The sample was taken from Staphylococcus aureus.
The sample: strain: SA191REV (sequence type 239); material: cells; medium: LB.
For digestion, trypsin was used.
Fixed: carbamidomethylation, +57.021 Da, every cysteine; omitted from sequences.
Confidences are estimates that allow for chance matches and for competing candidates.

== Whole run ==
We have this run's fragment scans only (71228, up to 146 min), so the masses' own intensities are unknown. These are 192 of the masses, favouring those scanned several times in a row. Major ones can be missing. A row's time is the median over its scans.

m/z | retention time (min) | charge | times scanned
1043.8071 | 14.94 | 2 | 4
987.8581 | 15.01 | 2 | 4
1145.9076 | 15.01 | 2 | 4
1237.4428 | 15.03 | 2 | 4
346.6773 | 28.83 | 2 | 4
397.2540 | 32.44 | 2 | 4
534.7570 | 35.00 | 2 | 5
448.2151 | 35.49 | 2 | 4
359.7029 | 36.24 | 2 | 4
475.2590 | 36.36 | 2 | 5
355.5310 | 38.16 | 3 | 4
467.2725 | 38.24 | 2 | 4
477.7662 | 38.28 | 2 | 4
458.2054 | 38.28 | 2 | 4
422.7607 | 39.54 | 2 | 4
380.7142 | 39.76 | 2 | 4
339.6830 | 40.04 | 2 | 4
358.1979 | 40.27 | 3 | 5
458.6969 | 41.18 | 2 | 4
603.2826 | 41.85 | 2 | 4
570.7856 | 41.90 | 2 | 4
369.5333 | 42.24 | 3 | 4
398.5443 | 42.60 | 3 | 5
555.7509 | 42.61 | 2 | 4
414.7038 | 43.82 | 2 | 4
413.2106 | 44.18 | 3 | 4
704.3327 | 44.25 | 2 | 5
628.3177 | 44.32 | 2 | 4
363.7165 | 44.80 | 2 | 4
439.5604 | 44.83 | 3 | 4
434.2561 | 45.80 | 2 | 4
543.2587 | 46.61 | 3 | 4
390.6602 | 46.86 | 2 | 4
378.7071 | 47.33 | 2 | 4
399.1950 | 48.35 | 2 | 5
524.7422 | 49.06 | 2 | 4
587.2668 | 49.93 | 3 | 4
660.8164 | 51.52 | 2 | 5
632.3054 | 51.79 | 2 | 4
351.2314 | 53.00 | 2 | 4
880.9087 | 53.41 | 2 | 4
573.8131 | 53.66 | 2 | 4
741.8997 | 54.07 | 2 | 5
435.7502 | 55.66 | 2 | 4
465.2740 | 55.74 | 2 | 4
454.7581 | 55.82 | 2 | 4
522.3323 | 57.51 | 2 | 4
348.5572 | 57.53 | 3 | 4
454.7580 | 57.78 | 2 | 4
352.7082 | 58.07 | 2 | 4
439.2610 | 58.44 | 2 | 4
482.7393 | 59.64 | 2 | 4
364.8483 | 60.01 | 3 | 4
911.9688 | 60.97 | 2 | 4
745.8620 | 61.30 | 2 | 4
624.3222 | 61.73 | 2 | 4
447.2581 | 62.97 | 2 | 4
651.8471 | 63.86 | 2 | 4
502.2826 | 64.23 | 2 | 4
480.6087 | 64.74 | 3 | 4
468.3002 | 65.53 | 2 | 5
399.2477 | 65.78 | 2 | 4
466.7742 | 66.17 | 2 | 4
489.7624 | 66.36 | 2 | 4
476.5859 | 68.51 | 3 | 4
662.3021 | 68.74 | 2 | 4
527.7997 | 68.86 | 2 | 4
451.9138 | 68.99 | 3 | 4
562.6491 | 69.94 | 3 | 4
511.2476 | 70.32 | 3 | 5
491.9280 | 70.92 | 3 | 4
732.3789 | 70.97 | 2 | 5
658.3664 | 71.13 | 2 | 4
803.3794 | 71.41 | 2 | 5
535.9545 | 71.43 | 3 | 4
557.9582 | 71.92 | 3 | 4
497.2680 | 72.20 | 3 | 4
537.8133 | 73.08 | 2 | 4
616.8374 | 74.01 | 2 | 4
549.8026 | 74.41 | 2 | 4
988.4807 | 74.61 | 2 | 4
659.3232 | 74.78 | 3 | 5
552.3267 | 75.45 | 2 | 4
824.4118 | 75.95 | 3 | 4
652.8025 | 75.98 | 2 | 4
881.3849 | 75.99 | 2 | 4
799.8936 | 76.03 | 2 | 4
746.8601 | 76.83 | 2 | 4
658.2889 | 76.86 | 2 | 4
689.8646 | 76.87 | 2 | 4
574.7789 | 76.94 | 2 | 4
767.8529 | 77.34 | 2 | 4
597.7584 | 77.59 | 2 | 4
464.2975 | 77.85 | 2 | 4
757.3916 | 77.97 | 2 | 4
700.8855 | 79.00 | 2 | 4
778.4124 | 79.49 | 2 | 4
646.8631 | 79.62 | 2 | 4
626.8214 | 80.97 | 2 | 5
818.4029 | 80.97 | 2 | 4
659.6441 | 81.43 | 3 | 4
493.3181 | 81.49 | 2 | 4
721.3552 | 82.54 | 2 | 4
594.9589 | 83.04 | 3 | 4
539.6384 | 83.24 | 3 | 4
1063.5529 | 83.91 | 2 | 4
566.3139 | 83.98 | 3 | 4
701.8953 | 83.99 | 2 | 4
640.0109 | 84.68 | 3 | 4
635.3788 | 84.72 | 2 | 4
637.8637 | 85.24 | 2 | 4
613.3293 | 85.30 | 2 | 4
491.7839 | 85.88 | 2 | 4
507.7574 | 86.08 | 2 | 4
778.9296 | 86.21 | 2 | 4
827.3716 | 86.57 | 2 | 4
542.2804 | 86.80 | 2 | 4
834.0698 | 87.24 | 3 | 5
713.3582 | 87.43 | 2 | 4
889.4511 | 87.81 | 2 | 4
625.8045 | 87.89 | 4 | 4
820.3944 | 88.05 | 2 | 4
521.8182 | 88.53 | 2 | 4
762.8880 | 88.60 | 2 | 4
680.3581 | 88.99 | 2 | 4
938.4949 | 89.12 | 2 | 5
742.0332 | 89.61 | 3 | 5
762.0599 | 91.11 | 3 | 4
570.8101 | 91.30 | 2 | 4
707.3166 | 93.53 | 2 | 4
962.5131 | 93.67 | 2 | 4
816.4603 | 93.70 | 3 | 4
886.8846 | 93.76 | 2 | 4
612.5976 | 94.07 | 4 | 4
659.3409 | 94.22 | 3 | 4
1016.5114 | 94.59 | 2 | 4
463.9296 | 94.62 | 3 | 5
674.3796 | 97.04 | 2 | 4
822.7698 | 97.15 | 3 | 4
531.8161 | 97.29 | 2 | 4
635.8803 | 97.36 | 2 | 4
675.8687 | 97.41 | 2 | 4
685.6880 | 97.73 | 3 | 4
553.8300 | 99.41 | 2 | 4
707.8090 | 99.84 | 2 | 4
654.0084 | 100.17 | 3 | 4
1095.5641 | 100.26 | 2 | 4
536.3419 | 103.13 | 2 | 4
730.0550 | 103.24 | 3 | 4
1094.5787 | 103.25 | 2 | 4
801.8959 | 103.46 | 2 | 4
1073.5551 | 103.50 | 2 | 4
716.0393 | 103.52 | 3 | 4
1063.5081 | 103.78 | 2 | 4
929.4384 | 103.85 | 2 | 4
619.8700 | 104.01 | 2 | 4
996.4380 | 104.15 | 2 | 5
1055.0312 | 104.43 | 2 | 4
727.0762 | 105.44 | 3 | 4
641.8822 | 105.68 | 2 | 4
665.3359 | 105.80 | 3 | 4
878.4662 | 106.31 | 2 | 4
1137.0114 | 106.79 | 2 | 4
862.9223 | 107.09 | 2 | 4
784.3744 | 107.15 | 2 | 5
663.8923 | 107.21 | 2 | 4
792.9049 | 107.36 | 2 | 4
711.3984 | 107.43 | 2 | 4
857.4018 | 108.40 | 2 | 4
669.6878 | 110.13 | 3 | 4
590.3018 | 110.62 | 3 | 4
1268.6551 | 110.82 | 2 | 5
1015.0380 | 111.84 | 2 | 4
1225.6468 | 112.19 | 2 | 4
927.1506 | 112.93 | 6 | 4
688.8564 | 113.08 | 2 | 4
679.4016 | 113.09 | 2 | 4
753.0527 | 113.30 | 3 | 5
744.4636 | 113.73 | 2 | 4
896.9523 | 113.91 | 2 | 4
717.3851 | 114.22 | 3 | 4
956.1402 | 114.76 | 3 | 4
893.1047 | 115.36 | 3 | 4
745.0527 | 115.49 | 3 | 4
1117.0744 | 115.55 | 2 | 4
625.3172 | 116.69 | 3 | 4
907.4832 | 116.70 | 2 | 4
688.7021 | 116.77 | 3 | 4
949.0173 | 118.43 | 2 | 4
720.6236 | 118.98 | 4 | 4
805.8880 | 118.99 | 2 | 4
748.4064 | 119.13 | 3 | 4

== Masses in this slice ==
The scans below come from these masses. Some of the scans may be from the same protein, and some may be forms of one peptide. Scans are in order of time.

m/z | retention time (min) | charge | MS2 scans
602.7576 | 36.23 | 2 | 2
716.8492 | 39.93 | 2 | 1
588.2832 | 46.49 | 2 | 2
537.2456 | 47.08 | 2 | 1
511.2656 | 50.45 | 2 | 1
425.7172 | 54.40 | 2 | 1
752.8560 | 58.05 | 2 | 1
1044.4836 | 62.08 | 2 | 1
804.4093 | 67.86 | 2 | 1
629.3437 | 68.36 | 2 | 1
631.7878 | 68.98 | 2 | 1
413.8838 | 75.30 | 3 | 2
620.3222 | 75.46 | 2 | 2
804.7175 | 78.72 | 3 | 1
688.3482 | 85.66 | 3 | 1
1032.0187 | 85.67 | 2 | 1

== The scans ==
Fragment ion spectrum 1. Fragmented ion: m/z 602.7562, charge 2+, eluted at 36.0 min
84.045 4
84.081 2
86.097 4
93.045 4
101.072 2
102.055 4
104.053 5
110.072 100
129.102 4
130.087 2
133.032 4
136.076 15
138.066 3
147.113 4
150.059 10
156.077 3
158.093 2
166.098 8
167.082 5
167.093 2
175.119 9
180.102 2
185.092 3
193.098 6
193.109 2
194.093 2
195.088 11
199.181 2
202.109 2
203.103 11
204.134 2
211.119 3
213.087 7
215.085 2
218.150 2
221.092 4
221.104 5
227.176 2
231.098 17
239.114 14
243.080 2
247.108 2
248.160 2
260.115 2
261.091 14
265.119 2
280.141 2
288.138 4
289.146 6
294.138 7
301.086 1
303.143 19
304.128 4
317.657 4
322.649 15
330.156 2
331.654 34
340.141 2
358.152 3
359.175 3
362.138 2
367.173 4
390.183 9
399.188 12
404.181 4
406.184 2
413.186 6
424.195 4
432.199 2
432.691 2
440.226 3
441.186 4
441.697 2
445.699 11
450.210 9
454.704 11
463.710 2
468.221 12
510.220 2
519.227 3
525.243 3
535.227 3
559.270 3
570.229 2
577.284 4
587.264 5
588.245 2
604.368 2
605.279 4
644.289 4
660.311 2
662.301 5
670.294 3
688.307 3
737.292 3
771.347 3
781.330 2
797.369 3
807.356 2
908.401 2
Peak labels:
ion	m/z
imm. E-H2O	84.05
imm. Q	101.07
imm. E	102.06
imm. M	104.05
imm. H	110.07
imm. Y	136.08
y1+	150.06
internal HG-CO	167.09
internal TT-H2O	185.09
internal GY-CO	193.10
internal HG	195.09
internal TT	203.10
a2+	211.12
internal TE-H2O	213.09
internal GY	221.09
b2-H2O+	221.10
internal TE	231.10
b2+	239.11
internal YT-H2O	247.11
y2-H2O+	261.09
internal YT	265.12
b5-H2O++	294.14
b5++	303.14
b6-H2O++	322.65
b6++	331.65
internal HGY	358.15
y3-H2O+	362.14
internal TQH	367.17
b7-H2O++	404.18
b7++	413.19
internal TQHG	424.20
a4+	440.23
b4-H2O+	450.21
b8-H2O++	454.70
b8++	463.71
b4+	468.22
b9-H2O++	519.23
a5+	577.28
b5-H2O+	587.26
b5+	605.28
b6-H2O+	644.29
b6+	662.30
y6+	737.29
b7-H2O+	807.36
b8-H2O+	908.40
Possible peptides: {"HTTQHGYTEM": 0.99}

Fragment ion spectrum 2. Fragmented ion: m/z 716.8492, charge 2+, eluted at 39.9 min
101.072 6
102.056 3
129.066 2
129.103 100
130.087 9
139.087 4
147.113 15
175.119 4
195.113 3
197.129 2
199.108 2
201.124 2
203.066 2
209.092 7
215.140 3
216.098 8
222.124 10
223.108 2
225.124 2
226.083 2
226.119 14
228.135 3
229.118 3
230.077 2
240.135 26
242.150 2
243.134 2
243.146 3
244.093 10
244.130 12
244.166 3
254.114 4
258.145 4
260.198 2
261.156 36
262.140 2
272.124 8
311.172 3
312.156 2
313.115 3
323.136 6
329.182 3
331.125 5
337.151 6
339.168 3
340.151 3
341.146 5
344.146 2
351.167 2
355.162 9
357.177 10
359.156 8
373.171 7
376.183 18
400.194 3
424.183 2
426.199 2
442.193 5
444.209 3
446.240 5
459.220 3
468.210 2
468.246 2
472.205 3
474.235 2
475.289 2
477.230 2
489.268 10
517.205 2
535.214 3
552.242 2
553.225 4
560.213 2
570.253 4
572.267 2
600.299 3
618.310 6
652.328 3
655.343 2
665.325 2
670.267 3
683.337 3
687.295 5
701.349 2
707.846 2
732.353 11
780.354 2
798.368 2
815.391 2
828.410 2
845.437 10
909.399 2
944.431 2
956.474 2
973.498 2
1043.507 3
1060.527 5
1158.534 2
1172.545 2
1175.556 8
Peak labels:
ion	m/z
imm. Q	101.07
a1+	102.06
y1-H2O+	129.10
y1-NH3+	130.09
y1+	147.11
internal ID-CO	201.12
internal DS	203.07
internal EI-CO	215.14
internal SQ	216.10
internal EI-H2O	225.12
internal NE-H2O	226.08
internal LN	228.14
internal ID	229.12
internal DN	230.08
b2-H2O+	240.14
internal QL	242.15
internal EI	243.13
y2-H2O+	243.15
internal NE	244.09
y2-NH3+	244.13
b2+	258.15
y2+	261.16
internal SQL-H2O	311.17
internal DSQ-H2O	313.12
internal SQL	329.18
internal DSQ	331.13
internal LNE-H2O	339.17
b3-H2O+	355.16
internal LNE	357.18
y3-NH3+	359.16
b3+	373.17
y3+	376.18
b4-H2O+	442.19
internal DSQL	444.21
internal KDSQ	459.22
internal NEID	472.21
y4+	489.27
b5-H2O+	570.25
y5-H2O+	600.30
y5+	618.31
y11++	652.33
b6-H2O+	683.34
b6+	701.35
parent-H2O++	707.85
y6+	732.35
b7-NH3+	798.37
b7+	815.39
y7-NH3+	828.41
y7+	845.44
b8+	944.43
y8-NH3+	956.47
y8+	973.50
y9-NH3+	1043.51
y9+	1060.53
y10-NH3+	1158.53
b10+	1172.55
y10+	1175.56
Possible peptides: {"EKDSQLNEIDNK": 0.99}

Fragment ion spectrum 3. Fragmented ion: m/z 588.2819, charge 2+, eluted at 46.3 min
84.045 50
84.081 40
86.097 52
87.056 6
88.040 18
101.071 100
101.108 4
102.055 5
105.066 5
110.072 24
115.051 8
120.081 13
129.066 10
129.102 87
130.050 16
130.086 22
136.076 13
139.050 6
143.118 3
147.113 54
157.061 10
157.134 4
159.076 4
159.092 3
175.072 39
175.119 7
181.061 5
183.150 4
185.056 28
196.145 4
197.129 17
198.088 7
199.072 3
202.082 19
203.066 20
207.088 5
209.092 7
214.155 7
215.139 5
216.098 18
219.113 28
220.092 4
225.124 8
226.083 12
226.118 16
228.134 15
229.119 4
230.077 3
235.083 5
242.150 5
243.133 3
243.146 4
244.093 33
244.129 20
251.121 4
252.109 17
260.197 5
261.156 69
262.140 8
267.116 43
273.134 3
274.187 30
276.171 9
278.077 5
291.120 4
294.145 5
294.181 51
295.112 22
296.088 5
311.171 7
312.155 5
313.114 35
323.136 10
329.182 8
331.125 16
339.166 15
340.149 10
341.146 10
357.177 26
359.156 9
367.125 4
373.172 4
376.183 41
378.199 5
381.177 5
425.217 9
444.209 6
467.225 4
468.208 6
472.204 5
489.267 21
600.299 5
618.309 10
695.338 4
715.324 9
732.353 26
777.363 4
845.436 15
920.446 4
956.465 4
Against scan 2, this peptide measures about 257.13 Da lighter. Shared peaks include scan 2's y1+, y2+, y3+, y4+, y5+, y6+ and y7+. Shifted by that mass: that scan's b6+ to 444.21 (b4+ here).
Peak labels:
ion	m/z
imm. E-H2O	84.05
imm. K-NH3	84.08
imm. L/I	86.10
imm. N	87.06
a1+	88.04
imm. Q	101.07
imm. K	101.11
imm. E	102.06
y1-H2O+	129.10
y1-NH3+	130.09
y1+	147.11
a2+	175.07
b2-H2O+	185.06
b2+	203.07
y2-H2O+	243.15
y2-NH3+	244.13
y2+	261.16
internal SQL-H2O	311.17
b3-H2O+	313.11
internal SQL	329.18
b3+	331.13
internal LNE-H2O	339.17
internal LNE	357.18
y3-NH3+	359.16
y3+	376.18
b4+	444.21
internal NEID	472.20
y4+	489.27
y5-H2O+	600.30
y5+	618.31
y6-NH3+	715.32
y6+	732.35
y7+	845.44
y8-NH3+	956.47
Possible peptides: {"DSQLNEIDNK": 0.99}

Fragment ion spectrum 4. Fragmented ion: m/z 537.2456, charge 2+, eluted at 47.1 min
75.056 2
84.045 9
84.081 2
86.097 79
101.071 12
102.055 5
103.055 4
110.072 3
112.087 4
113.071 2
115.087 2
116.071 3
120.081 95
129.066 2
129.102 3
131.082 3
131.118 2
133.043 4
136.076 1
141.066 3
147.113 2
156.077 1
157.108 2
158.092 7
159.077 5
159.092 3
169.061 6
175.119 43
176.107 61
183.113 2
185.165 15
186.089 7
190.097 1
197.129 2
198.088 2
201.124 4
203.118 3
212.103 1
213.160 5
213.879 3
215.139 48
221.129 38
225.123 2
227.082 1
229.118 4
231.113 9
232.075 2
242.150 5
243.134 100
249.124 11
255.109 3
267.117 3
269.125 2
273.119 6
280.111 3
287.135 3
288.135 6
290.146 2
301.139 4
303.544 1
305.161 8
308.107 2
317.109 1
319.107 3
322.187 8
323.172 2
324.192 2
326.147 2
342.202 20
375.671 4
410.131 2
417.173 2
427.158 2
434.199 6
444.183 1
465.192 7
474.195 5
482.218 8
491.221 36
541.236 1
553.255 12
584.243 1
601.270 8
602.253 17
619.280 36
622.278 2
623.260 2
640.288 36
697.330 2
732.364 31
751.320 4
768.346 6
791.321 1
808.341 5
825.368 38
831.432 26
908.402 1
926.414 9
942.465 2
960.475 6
Peak labels:
ion	m/z
imm. Q-NH3	84.05
imm. Q	101.07
imm. R-NH3	112.09
imm. F	120.08
imm. C(cam)	133.04
y1-H2O+	157.11
y1-NH3+	158.09
y1+	175.12
a2+	221.13
b2-H2O+	231.11
b2+	249.12
internal GQS-H2O	255.11
internal TGQ-H2O	269.13
internal GQS	273.12
internal TGQ	287.14
b3-H2O+	288.14
y2-NH3+	305.16
internal SAC	319.11
y2+	322.19
y6-H2O++	375.67
b4-NH3+	417.17
b4+	434.20
y3-NH3+	465.19
y3+	482.22
y4+	553.26
y5-H2O+	622.28
y5-NH3+	623.26
y5+	640.29
y6-NH3+	751.32
y6+	768.35
y7-NH3+	808.34
y7+	825.37
y8-H2O+	908.40
y8+	926.41
Possible peptides: {"FTGQSACFR": 0.99}
Looks chimeric with: IEVIQGGSDR (2+, m/z 537.28): b2+ 243.13, y2+ 290.15, b3+ 342.20, y5+ 491.22, y6+ 619.28, y7+ 732.36, y8+ 831.43, y9+ 960.48

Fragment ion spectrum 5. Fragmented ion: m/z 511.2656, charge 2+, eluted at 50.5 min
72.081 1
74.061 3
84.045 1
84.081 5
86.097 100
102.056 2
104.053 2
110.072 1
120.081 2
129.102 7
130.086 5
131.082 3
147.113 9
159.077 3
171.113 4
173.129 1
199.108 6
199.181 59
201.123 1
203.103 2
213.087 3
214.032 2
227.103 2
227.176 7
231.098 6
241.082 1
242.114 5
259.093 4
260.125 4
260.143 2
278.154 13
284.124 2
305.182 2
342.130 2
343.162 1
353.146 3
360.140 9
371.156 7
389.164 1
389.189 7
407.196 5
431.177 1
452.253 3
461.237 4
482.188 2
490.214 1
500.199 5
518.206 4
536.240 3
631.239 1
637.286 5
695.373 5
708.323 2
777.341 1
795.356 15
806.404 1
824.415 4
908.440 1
Peak labels:
ion	m/z
imm. T	74.06
imm. E-H2O	84.05
imm. K-NH3	84.08
imm. L/I	86.10
imm. E	102.06
imm. M	104.05
y1-H2O+	129.10
y1-NH3+	130.09
internal SA-CO	131.08
y1+	147.11
internal SA	159.08
internal IS-CO	173.13
a2+	199.18
internal IS	201.12
internal TE-CO	203.10
internal TE-H2O	213.09
b2+	227.18
internal TE	231.10
internal EE-H2O	241.08
internal SAT-H2O	242.11
internal EE	259.09
internal SAT	260.13
y2-H2O+	260.14
y2+	278.15
internal TEE-H2O	342.13
internal TEE	360.14
internal SATE	389.16
y3-H2O+	389.19
y3+	407.20
internal ATEE	431.18
y4+	536.24
y5+	637.29
y6+	708.32
y7-H2O+	777.34
y7+	795.36
y8+	908.44
Possible peptides: {"LISATEEMK": 0.99}

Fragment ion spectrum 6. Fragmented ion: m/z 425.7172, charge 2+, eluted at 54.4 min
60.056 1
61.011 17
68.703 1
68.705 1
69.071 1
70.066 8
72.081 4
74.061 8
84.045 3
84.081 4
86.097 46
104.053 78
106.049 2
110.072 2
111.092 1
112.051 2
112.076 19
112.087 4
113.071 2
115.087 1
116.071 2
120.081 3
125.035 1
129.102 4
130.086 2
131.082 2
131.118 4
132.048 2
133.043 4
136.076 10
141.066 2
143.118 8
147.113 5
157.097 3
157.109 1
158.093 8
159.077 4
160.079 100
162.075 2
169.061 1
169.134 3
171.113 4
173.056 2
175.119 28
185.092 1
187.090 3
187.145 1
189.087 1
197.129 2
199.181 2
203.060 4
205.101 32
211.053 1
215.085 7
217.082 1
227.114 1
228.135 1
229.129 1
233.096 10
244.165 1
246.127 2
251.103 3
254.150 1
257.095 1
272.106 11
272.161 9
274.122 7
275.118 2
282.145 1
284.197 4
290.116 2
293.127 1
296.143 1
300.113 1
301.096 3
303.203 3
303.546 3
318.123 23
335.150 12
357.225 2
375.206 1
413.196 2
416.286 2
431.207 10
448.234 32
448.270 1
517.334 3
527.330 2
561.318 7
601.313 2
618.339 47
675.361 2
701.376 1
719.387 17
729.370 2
Peak labels:
ion	m/z
imm. T	74.06
imm. L/I	86.10
imm. M	104.05
imm. R-NH3	112.09
internal TG-CO	131.08
imm. C(cam)	133.04
internal TG-H2O	141.07
internal GI-CO	143.12
y1-H2O+	157.11
y1-NH3+	158.09
internal TG	159.08
internal GI	171.11
y1+	175.12
a2+	205.10
b2-H2O+	215.09
b2+	233.10
internal LC-CO	246.13
internal TGI-H2O	254.15
b3-H2O+	272.11
internal TGI	272.16
internal LC	274.12
internal GIL	284.20
b3+	290.12
y2-NH3+	318.12
y2+	335.15
y3-NH3+	431.21
y3+	448.23
y4+	561.32
y5-NH3+	601.31
y5+	618.34
y6-H2O+	701.38
y6+	719.39
Possible peptides: {"MTGILCR": 0.99}

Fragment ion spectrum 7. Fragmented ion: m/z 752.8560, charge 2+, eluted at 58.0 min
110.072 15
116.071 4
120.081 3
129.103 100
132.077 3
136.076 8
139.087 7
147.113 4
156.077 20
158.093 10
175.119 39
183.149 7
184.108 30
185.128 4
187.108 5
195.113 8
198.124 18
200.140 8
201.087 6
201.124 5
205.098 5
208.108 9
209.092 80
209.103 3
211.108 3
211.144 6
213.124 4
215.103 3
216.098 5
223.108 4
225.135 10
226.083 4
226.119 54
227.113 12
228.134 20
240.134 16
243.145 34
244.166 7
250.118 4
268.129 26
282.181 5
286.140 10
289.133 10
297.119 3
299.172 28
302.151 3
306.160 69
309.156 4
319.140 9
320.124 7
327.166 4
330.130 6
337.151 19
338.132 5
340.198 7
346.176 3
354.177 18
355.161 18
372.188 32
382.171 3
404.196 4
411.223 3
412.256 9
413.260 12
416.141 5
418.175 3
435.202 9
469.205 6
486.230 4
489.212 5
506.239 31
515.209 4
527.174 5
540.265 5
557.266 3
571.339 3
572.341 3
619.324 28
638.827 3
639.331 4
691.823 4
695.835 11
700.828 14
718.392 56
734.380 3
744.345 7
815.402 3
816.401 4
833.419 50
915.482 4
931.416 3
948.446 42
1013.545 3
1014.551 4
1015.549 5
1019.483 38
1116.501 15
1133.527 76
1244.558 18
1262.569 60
Peak labels:
ion	m/z
y1-NH3+	158.09
y1+	175.12
internal IA	185.13
internal DV-CO	187.11
internal AE	201.09
internal DV	215.10
b2-H2O+	225.14
b2-NH3+	226.12
b2+	243.15
y2-NH3+	289.13
y2+	306.16
internal DDV	330.13
b3-H2O+	354.18
b3-NH3+	355.16
b3+	372.19
internal NADD	416.14
y3-NH3+	418.18
y3+	435.20
b4-NH3+	469.21
b4+	486.23
y4-NH3+	489.21
y4+	506.24
b5+	557.27
y5+	619.32
y12++	695.84
y6+	718.39
parent-NH3++	744.35
y7-H2O+	815.40
y7+	833.42
y8-NH3+	931.42
y8+	948.45
y9+	1019.48
y10-NH3+	1116.50
y10+	1133.53
y11-H2O+	1244.56
y11+	1262.57
Possible peptides: {"NKENADDVIAEMR": 0.99}

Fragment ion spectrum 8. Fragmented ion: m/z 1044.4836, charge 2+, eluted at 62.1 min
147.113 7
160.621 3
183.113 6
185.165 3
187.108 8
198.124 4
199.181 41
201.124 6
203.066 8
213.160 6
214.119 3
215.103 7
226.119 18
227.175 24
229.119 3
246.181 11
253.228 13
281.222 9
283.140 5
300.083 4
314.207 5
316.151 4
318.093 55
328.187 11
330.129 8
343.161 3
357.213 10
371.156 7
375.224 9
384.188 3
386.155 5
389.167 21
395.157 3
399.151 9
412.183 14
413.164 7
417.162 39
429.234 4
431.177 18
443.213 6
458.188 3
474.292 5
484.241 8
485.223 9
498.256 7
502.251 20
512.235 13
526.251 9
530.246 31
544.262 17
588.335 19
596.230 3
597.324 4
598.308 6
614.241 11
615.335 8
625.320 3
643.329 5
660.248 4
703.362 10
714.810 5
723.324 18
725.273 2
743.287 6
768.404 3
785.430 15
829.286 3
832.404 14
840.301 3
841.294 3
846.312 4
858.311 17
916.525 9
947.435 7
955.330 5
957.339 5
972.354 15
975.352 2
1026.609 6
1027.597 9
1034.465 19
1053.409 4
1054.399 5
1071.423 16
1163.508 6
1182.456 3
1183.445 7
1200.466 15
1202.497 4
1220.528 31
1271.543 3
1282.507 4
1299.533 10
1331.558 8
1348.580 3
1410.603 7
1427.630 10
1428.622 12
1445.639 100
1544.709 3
Peak labels:
ion	m/z
y1+	147.11
internal IS-H2O	183.11
internal DV-CO	187.11
internal PQ-CO	198.12
a2+	199.18
internal IS	201.12
internal SD	203.07
internal NV	214.12
internal DV	215.10
internal PQ	226.12
b2+	227.18
internal VE	229.12
y2+	246.18
internal PQG	283.14
internal SDD-H2O	300.08
b3+	314.21
internal ISD	316.15
internal SDD	318.09
internal VEV	328.19
internal DDV	330.13
internal NVE	343.16
y3-H2O+	357.21
y3+	375.22
internal PQGE	412.18
internal SDDV	417.16
b4+	429.23
internal ISDD	431.18
internal EDNV	458.19
y4+	474.29
b5-H2O+	526.25
b5+	544.26
y5+	588.34
internal PQGESD	614.24
a6+	615.34
b6-H2O+	625.32
b6+	643.33
y6+	703.36
y13-NH3++	714.81
y13++	723.32
y7+	832.40
y8+	947.44
y9+	1034.47
y10+	1163.51
y11+	1220.53
y12-NH3+	1331.56
y12+	1348.58
y13-H2O+	1427.63
y13-NH3+	1428.62
y13+	1445.64
y14+	1544.71
Possible peptides: {"LISDDVPQGESDEDNVEVK": 0.99}

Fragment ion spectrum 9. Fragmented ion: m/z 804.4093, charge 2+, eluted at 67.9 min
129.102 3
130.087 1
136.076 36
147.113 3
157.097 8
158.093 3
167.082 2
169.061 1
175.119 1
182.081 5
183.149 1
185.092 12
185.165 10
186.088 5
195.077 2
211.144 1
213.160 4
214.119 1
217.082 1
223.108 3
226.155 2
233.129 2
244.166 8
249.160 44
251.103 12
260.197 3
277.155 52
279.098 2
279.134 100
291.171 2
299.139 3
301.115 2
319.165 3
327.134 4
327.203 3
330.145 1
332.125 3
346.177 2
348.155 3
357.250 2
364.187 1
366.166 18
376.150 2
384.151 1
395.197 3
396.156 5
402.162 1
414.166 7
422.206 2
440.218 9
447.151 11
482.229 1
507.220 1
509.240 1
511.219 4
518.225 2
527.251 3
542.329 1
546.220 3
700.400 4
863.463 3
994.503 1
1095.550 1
Peak labels:
ion	m/z
y1-H2O+	129.10
y1-NH3+	130.09
imm. Y	136.08
y1+	147.11
a2+	185.17
b2+	213.16
y2-H2O+	226.16
y2+	244.17
b3+	327.20
y3+	357.25
y5+	542.33
y7+	700.40
y8+	863.46
y9+	994.50
y10+	1095.55
Possible peptides: {"LVNADTMYGTGQLPK": 0.98}

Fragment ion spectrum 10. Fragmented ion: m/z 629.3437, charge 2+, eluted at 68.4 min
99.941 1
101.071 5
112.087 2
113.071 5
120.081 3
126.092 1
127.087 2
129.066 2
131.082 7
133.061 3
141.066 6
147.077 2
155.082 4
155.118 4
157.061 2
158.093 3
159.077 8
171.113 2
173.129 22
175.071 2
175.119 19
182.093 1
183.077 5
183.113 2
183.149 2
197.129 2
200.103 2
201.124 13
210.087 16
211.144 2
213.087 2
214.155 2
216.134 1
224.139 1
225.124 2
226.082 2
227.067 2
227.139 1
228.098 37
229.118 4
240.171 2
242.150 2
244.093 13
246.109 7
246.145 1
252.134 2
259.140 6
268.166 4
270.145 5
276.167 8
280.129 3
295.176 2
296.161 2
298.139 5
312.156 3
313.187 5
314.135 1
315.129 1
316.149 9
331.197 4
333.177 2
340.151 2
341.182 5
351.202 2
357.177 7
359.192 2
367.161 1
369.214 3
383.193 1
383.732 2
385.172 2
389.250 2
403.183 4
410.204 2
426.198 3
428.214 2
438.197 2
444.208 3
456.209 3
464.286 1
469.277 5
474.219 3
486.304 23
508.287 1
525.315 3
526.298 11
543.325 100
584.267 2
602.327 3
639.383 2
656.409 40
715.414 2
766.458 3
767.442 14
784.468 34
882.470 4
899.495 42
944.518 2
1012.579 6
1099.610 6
Peak labels:
ion	m/z
imm. R-NH3	112.09
b2+	216.13
y2-NH3+	227.14
y3-H2O+	341.18
y3+	359.19
b7-H2O++	383.73
y4-H2O+	456.21
y4+	474.22
b7-H2O+	766.46
b7-NH3+	767.44
b7+	784.47
b8-NH3+	882.47
b8+	899.50
Possible peptides: {"SKIERLGDDPK": 0.40, "SKIELRGDDPK": 0.15}
These differ by one swap of neighbours.

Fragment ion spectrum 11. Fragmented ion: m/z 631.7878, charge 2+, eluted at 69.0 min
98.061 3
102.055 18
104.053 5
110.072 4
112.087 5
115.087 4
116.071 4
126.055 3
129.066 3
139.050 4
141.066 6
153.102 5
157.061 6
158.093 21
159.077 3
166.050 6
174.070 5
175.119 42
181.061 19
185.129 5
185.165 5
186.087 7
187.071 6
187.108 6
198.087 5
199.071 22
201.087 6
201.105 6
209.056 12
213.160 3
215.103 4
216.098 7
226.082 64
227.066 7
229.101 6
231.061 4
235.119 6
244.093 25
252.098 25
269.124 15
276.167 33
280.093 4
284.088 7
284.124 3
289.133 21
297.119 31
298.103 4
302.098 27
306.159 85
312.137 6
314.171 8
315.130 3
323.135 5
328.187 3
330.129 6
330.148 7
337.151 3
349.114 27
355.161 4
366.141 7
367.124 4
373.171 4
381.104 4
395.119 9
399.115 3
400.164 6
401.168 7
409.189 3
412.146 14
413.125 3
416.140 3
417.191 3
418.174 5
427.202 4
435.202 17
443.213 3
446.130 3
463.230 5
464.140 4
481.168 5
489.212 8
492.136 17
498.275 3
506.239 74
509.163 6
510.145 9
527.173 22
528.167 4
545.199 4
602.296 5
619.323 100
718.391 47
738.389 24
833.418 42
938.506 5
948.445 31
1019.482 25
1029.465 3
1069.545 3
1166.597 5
Against scan 7, the neutral mass is about 242.14 Da lighter. Shared peaks include that scan's y2+, y3+, y4+, y5+, y6+, y7+, y8+ and y9+. Shifted by that mass: that scan's b4+ to 244.09 (b2+ here), b5+ to 315.13 (b3+ here).
Peak labels:
ion	m/z
a1+	102.06
imm. M	104.05
imm. R-NH3	112.09
y1-NH3+	158.09
internal AD-CO	159.08
y1+	175.12
internal IA	185.13
internal VI-CO	185.17
internal NA	186.09
internal AD	187.07
internal DV-CO	187.11
internal AE	201.09
internal VI	213.16
internal DV	215.10
a2+	216.10
b2-H2O+	226.08
b2-NH3+	227.07
internal DD	231.06
b2+	244.09
y2-NH3+	289.13
b3-H2O+	297.12
b3-NH3+	298.10
internal ADD	302.10
y2+	306.16
internal IAE	314.17
b3+	315.13
internal DVI	328.19
internal DDV	330.13
internal ADDV	401.17
b4-H2O+	412.15
internal NADD	416.14
y3-H2O+	417.19
y3-NH3+	418.17
y3+	435.20
internal DDVI	443.21
y4-NH3+	489.21
y4+	506.24
b5-H2O+	527.17
y5-NH3+	602.30
y5+	619.32
y6+	718.39
y7+	833.42
y8+	948.45
y9+	1019.48
Possible peptides: {"ENADDVIAEMR": 0.99}

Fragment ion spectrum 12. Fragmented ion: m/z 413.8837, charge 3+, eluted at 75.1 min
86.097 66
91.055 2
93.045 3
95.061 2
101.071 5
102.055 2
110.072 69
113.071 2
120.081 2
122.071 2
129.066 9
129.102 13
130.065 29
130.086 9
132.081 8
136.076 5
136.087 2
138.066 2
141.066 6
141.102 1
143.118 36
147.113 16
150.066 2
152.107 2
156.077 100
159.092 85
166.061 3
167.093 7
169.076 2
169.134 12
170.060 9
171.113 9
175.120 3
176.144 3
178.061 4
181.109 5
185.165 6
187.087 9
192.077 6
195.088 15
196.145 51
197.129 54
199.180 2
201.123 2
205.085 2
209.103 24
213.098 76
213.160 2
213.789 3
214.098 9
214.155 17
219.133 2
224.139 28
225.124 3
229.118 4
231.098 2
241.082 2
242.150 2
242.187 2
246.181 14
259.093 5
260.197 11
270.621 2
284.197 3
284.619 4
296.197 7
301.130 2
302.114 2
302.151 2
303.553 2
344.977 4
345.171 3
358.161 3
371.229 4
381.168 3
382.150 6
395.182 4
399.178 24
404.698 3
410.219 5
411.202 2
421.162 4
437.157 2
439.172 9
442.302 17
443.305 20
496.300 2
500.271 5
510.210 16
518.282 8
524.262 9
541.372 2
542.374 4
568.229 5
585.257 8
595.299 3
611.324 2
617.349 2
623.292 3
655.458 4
Peak labels:
ion	m/z
imm. L/I	86.10
imm. E	102.06
imm. H	110.07
y1-H2O+	129.10
y1-NH3+	130.09
y1+	147.11
imm. W	159.09
a2+	181.11
b2+	209.10
y2-H2O+	242.19
y2+	260.20
internal VEE	358.16
y3-H2O+	371.23
b3+	395.18
internal HWD	439.17
y4-H2O+	500.27
b4+	510.21
y4+	518.28
a5+	595.30
y5+	617.35
b5+	623.29
Possible peptides: {"AHWDIVEELK": 0.99}

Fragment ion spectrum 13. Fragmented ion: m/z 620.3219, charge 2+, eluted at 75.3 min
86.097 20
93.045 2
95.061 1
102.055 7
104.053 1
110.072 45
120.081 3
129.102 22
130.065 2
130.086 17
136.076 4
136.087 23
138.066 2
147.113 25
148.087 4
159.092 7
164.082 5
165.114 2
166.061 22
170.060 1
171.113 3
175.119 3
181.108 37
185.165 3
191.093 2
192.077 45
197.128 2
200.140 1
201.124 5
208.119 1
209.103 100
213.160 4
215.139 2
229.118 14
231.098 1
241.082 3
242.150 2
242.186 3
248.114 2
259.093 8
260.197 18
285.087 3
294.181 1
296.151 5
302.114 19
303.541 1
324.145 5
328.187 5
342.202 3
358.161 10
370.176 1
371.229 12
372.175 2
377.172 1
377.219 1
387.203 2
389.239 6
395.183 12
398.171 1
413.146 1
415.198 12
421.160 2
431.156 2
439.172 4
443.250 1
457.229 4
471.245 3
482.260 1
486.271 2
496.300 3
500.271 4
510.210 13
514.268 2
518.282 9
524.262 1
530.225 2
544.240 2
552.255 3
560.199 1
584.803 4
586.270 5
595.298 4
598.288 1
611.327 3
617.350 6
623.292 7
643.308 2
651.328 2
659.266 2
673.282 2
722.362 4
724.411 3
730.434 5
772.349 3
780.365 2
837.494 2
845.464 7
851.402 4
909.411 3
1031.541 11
Same neutral mass as scan 12, at another charge and at about the same time. Recurring here: scan 12's b2+, b3+, b4+, b5+, y1+, y2+, y4+ and y5+.
Peak labels:
ion	m/z
imm. L/I	86.10
imm. E	102.06
imm. H	110.07
y1-H2O+	129.10
y1-NH3+	130.09
y1+	147.11
imm. W	159.09
a2+	181.11
internal IV-CO	185.17
b2-H2O+	191.09
internal DI-CO	201.12
b2+	209.10
internal IV	213.16
internal DI	229.12
internal EE-CO	231.10
internal EE-H2O	241.08
y2-H2O+	242.19
internal EE	259.09
y2+	260.20
internal HW-CO	296.15
internal WD	302.11
internal HW	324.15
internal DIV	328.19
internal IVE	342.20
internal VEE	358.16
y3-H2O+	371.23
internal EEL	372.18
b3-H2O+	377.17
y3+	389.24
b3+	395.18
internal WDI	415.20
internal HWD	439.17
internal DIVE	457.23
internal IVEE	471.25
y4-H2O+	500.27
b4+	510.21
internal WDIV	514.27
y4+	518.28
internal HWDI	552.26
y9++	584.80
a5+	595.30
y5+	617.35
b5+	623.29
b6+	722.36
y6+	730.43
y7+	845.46
b7+	851.40
y8+	1031.54
Possible peptides: {"AHWDIVEELK": 0.99}

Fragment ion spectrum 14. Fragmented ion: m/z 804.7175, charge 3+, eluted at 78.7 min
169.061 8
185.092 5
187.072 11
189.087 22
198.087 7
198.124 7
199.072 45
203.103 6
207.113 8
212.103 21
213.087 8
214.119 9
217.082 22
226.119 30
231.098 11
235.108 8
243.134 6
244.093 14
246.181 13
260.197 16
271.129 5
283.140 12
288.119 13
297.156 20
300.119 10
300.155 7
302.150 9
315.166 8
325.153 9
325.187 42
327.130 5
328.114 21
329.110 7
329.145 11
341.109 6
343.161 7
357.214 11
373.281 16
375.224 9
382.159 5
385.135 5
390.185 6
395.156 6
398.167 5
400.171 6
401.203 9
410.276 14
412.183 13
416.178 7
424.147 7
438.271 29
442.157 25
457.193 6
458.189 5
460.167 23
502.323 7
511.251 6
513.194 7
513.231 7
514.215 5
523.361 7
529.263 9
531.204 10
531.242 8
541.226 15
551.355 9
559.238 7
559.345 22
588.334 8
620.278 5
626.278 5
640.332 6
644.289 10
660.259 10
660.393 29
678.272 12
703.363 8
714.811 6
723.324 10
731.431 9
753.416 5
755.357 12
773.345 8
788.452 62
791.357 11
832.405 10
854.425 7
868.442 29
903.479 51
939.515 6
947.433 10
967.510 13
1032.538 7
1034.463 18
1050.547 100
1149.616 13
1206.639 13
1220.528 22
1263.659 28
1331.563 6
Against scan 8, the neutral mass is about 324.18 Da heavier. Shared peaks include scan 8's y3+, y5+, y6+, y7+, y8+, y9+, y11+ and y13++. Shifted by that mass: scan 8's b2+ to 551.36 (b5+ here), b4+ to 753.42 (b7+ here), b5+ to 868.44 (b8+ here), b6+ to 967.51 (b9+ here).
Peak labels:
ion	m/z
y2+	246.18
b3+	325.19
y3-H2O+	357.21
y3+	375.22
a4+	410.28
b4+	438.27
a5+	523.36
b5+	551.36
y5+	588.33
y6+	703.36
y13-NH3++	714.81
y13++	723.32
b7+	753.42
y7+	832.41
b8+	868.44
a9+	939.52
y8+	947.43
b9+	967.51
y9+	1034.46
y11+	1220.53
y12-NH3+	1331.56
Possible peptides: {"IPNLISDDVPQGESDEDNVEVK": 0.99}

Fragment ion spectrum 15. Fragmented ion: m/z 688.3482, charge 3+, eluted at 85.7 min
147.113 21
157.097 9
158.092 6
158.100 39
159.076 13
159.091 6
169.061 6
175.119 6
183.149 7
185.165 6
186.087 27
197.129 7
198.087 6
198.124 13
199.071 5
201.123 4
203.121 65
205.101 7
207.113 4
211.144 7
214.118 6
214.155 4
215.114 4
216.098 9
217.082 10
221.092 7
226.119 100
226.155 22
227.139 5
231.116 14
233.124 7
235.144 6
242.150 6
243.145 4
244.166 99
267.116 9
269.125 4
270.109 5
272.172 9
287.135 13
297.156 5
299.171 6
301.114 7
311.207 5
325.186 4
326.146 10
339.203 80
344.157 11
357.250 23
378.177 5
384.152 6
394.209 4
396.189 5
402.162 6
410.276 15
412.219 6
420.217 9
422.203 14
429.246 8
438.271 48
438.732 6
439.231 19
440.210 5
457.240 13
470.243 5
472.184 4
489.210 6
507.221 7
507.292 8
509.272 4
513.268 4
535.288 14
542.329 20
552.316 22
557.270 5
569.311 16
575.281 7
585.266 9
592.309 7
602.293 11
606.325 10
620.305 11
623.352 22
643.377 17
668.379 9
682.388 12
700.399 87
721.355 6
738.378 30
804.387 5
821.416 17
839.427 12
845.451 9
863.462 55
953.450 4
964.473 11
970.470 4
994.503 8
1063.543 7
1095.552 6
Relative to scan 9, the neutral mass is about 455.22 Da heavier. Shared peaks include scan 9's y1+, y2+, y3+, y5+, y7+, y8+, y9+ and y10+. Moved by the same mass: that scan's b2+ to 668.38 (b6+ here).
Peak labels:
ion	m/z
y1+	147.11
internal GTG-H2O	198.09
a2+	203.12
internal GTG	216.10
y2-H2O+	226.16
y2-NH3+	227.14
b2+	231.12
y2+	244.17
internal TGQ-H2O	269.13
internal TGQ	287.14
internal GQL	299.17
internal NAD	301.11
internal VPQ	325.19
internal PQL	339.20
internal GTGQ	344.16
y3+	357.25
internal NADT	402.16
internal VPQL	438.27
y5+	542.33
internal PQLVN	552.32
b5+	569.31
internal PQLVNA	623.35
y6+	643.38
b6+	668.38
y7-H2O+	682.39
y7+	700.40
y8-H2O+	845.45
y8+	863.46
y9+	994.50
y10+	1095.55
Possible peptides: {"MVPQLVNADTMYGTGQLPK": 0.99}

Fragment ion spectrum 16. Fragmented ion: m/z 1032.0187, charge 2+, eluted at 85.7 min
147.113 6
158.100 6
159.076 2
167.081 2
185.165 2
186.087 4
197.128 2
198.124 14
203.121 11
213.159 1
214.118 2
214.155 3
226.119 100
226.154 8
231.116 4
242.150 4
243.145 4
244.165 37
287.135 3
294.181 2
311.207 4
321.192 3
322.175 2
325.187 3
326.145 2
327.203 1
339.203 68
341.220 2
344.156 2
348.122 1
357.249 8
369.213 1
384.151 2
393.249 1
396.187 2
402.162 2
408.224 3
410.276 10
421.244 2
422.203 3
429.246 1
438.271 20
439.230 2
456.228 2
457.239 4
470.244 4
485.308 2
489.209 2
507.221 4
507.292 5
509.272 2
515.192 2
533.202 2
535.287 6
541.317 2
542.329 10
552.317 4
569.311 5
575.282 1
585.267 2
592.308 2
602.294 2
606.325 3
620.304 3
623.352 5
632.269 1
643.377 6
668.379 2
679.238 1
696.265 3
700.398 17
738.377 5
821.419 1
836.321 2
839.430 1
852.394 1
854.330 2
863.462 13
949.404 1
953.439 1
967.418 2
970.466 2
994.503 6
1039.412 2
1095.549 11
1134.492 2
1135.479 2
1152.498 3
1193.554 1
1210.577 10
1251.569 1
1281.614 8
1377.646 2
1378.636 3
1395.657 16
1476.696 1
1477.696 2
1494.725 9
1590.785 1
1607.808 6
The same neutral mass as scan 15, at another charge and at about the same time. Shared peaks include scan 15's y2+, y3+, y5+, y6+, y7+, y8+, y9+ and y10+.
Peak labels:
ion	m/z
y1+	147.11
a2+	203.12
y2-H2O+	226.15
b2+	231.12
y2+	244.17
internal TGQ	287.14
internal VPQ	325.19
internal LVN	327.20
internal PQL	339.20
internal QLV	341.22
internal GTGQ	344.16
internal DTM	348.12
y3+	357.25
internal NADT	402.16
internal VPQL	438.27
b4+	456.23
y4+	485.31
a5+	541.32
y5+	542.33
internal PQLVN	552.32
b5+	569.31
internal PQLVNA	623.35
y6+	643.38
b6+	668.38
y7+	700.40
y8+	863.46
y9+	994.50
y10+	1095.55
y11-NH3+	1193.55
y11+	1210.58
y12+	1281.61
y13-H2O+	1377.65
y13-NH3+	1378.64
y13+	1395.66
y14-NH3+	1477.70
y14+	1494.73
y15-NH3+	1590.79
y15+	1607.81
Possible peptides: {"MVPQLVNADTMYGTGQLPK": 0.99}

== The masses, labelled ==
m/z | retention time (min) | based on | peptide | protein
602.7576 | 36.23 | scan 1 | HTTQHGYTEM | serS
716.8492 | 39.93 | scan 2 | EKDSQLNEIDNK | serS
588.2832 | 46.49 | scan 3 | DSQLNEIDNK | serS
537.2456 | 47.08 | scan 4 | FTGQSACFR | serS
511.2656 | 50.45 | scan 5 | LISATEEMK | serS
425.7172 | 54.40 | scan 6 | MTGILCR | serS
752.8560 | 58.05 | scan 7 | NKENADDVIAEMR | serS
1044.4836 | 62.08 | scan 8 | LISDDVPQGESDEDNVEVK | serS
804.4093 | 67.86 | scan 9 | LVNADTMYGTGQLPK | serS
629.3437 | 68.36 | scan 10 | SKIERLGDDPK (only a guess) | -
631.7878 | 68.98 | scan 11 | ENADDVIAEMR | serS
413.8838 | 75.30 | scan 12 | AHWDIVEELK | serS
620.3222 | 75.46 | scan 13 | AHWDIVEELK | serS
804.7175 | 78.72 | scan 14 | IPNLISDDVPQGESDEDNVEVK | serS
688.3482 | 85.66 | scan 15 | MVPQLVNADTMYGTGQLPK | serS
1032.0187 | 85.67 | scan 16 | MVPQLVNADTMYGTGQLPK | serS

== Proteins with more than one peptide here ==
- Scans 1, 2, 3, 4, 5, 6, 7, 8, 9, 11, 12, 13, 14, 15 and 16: 13 peptides of Serine--tRNA ligase (serS, P61083). These scans cover residues 41-49, 65-77, 85-125, 139-148, 185-213 and 254-262 of its 428 residues.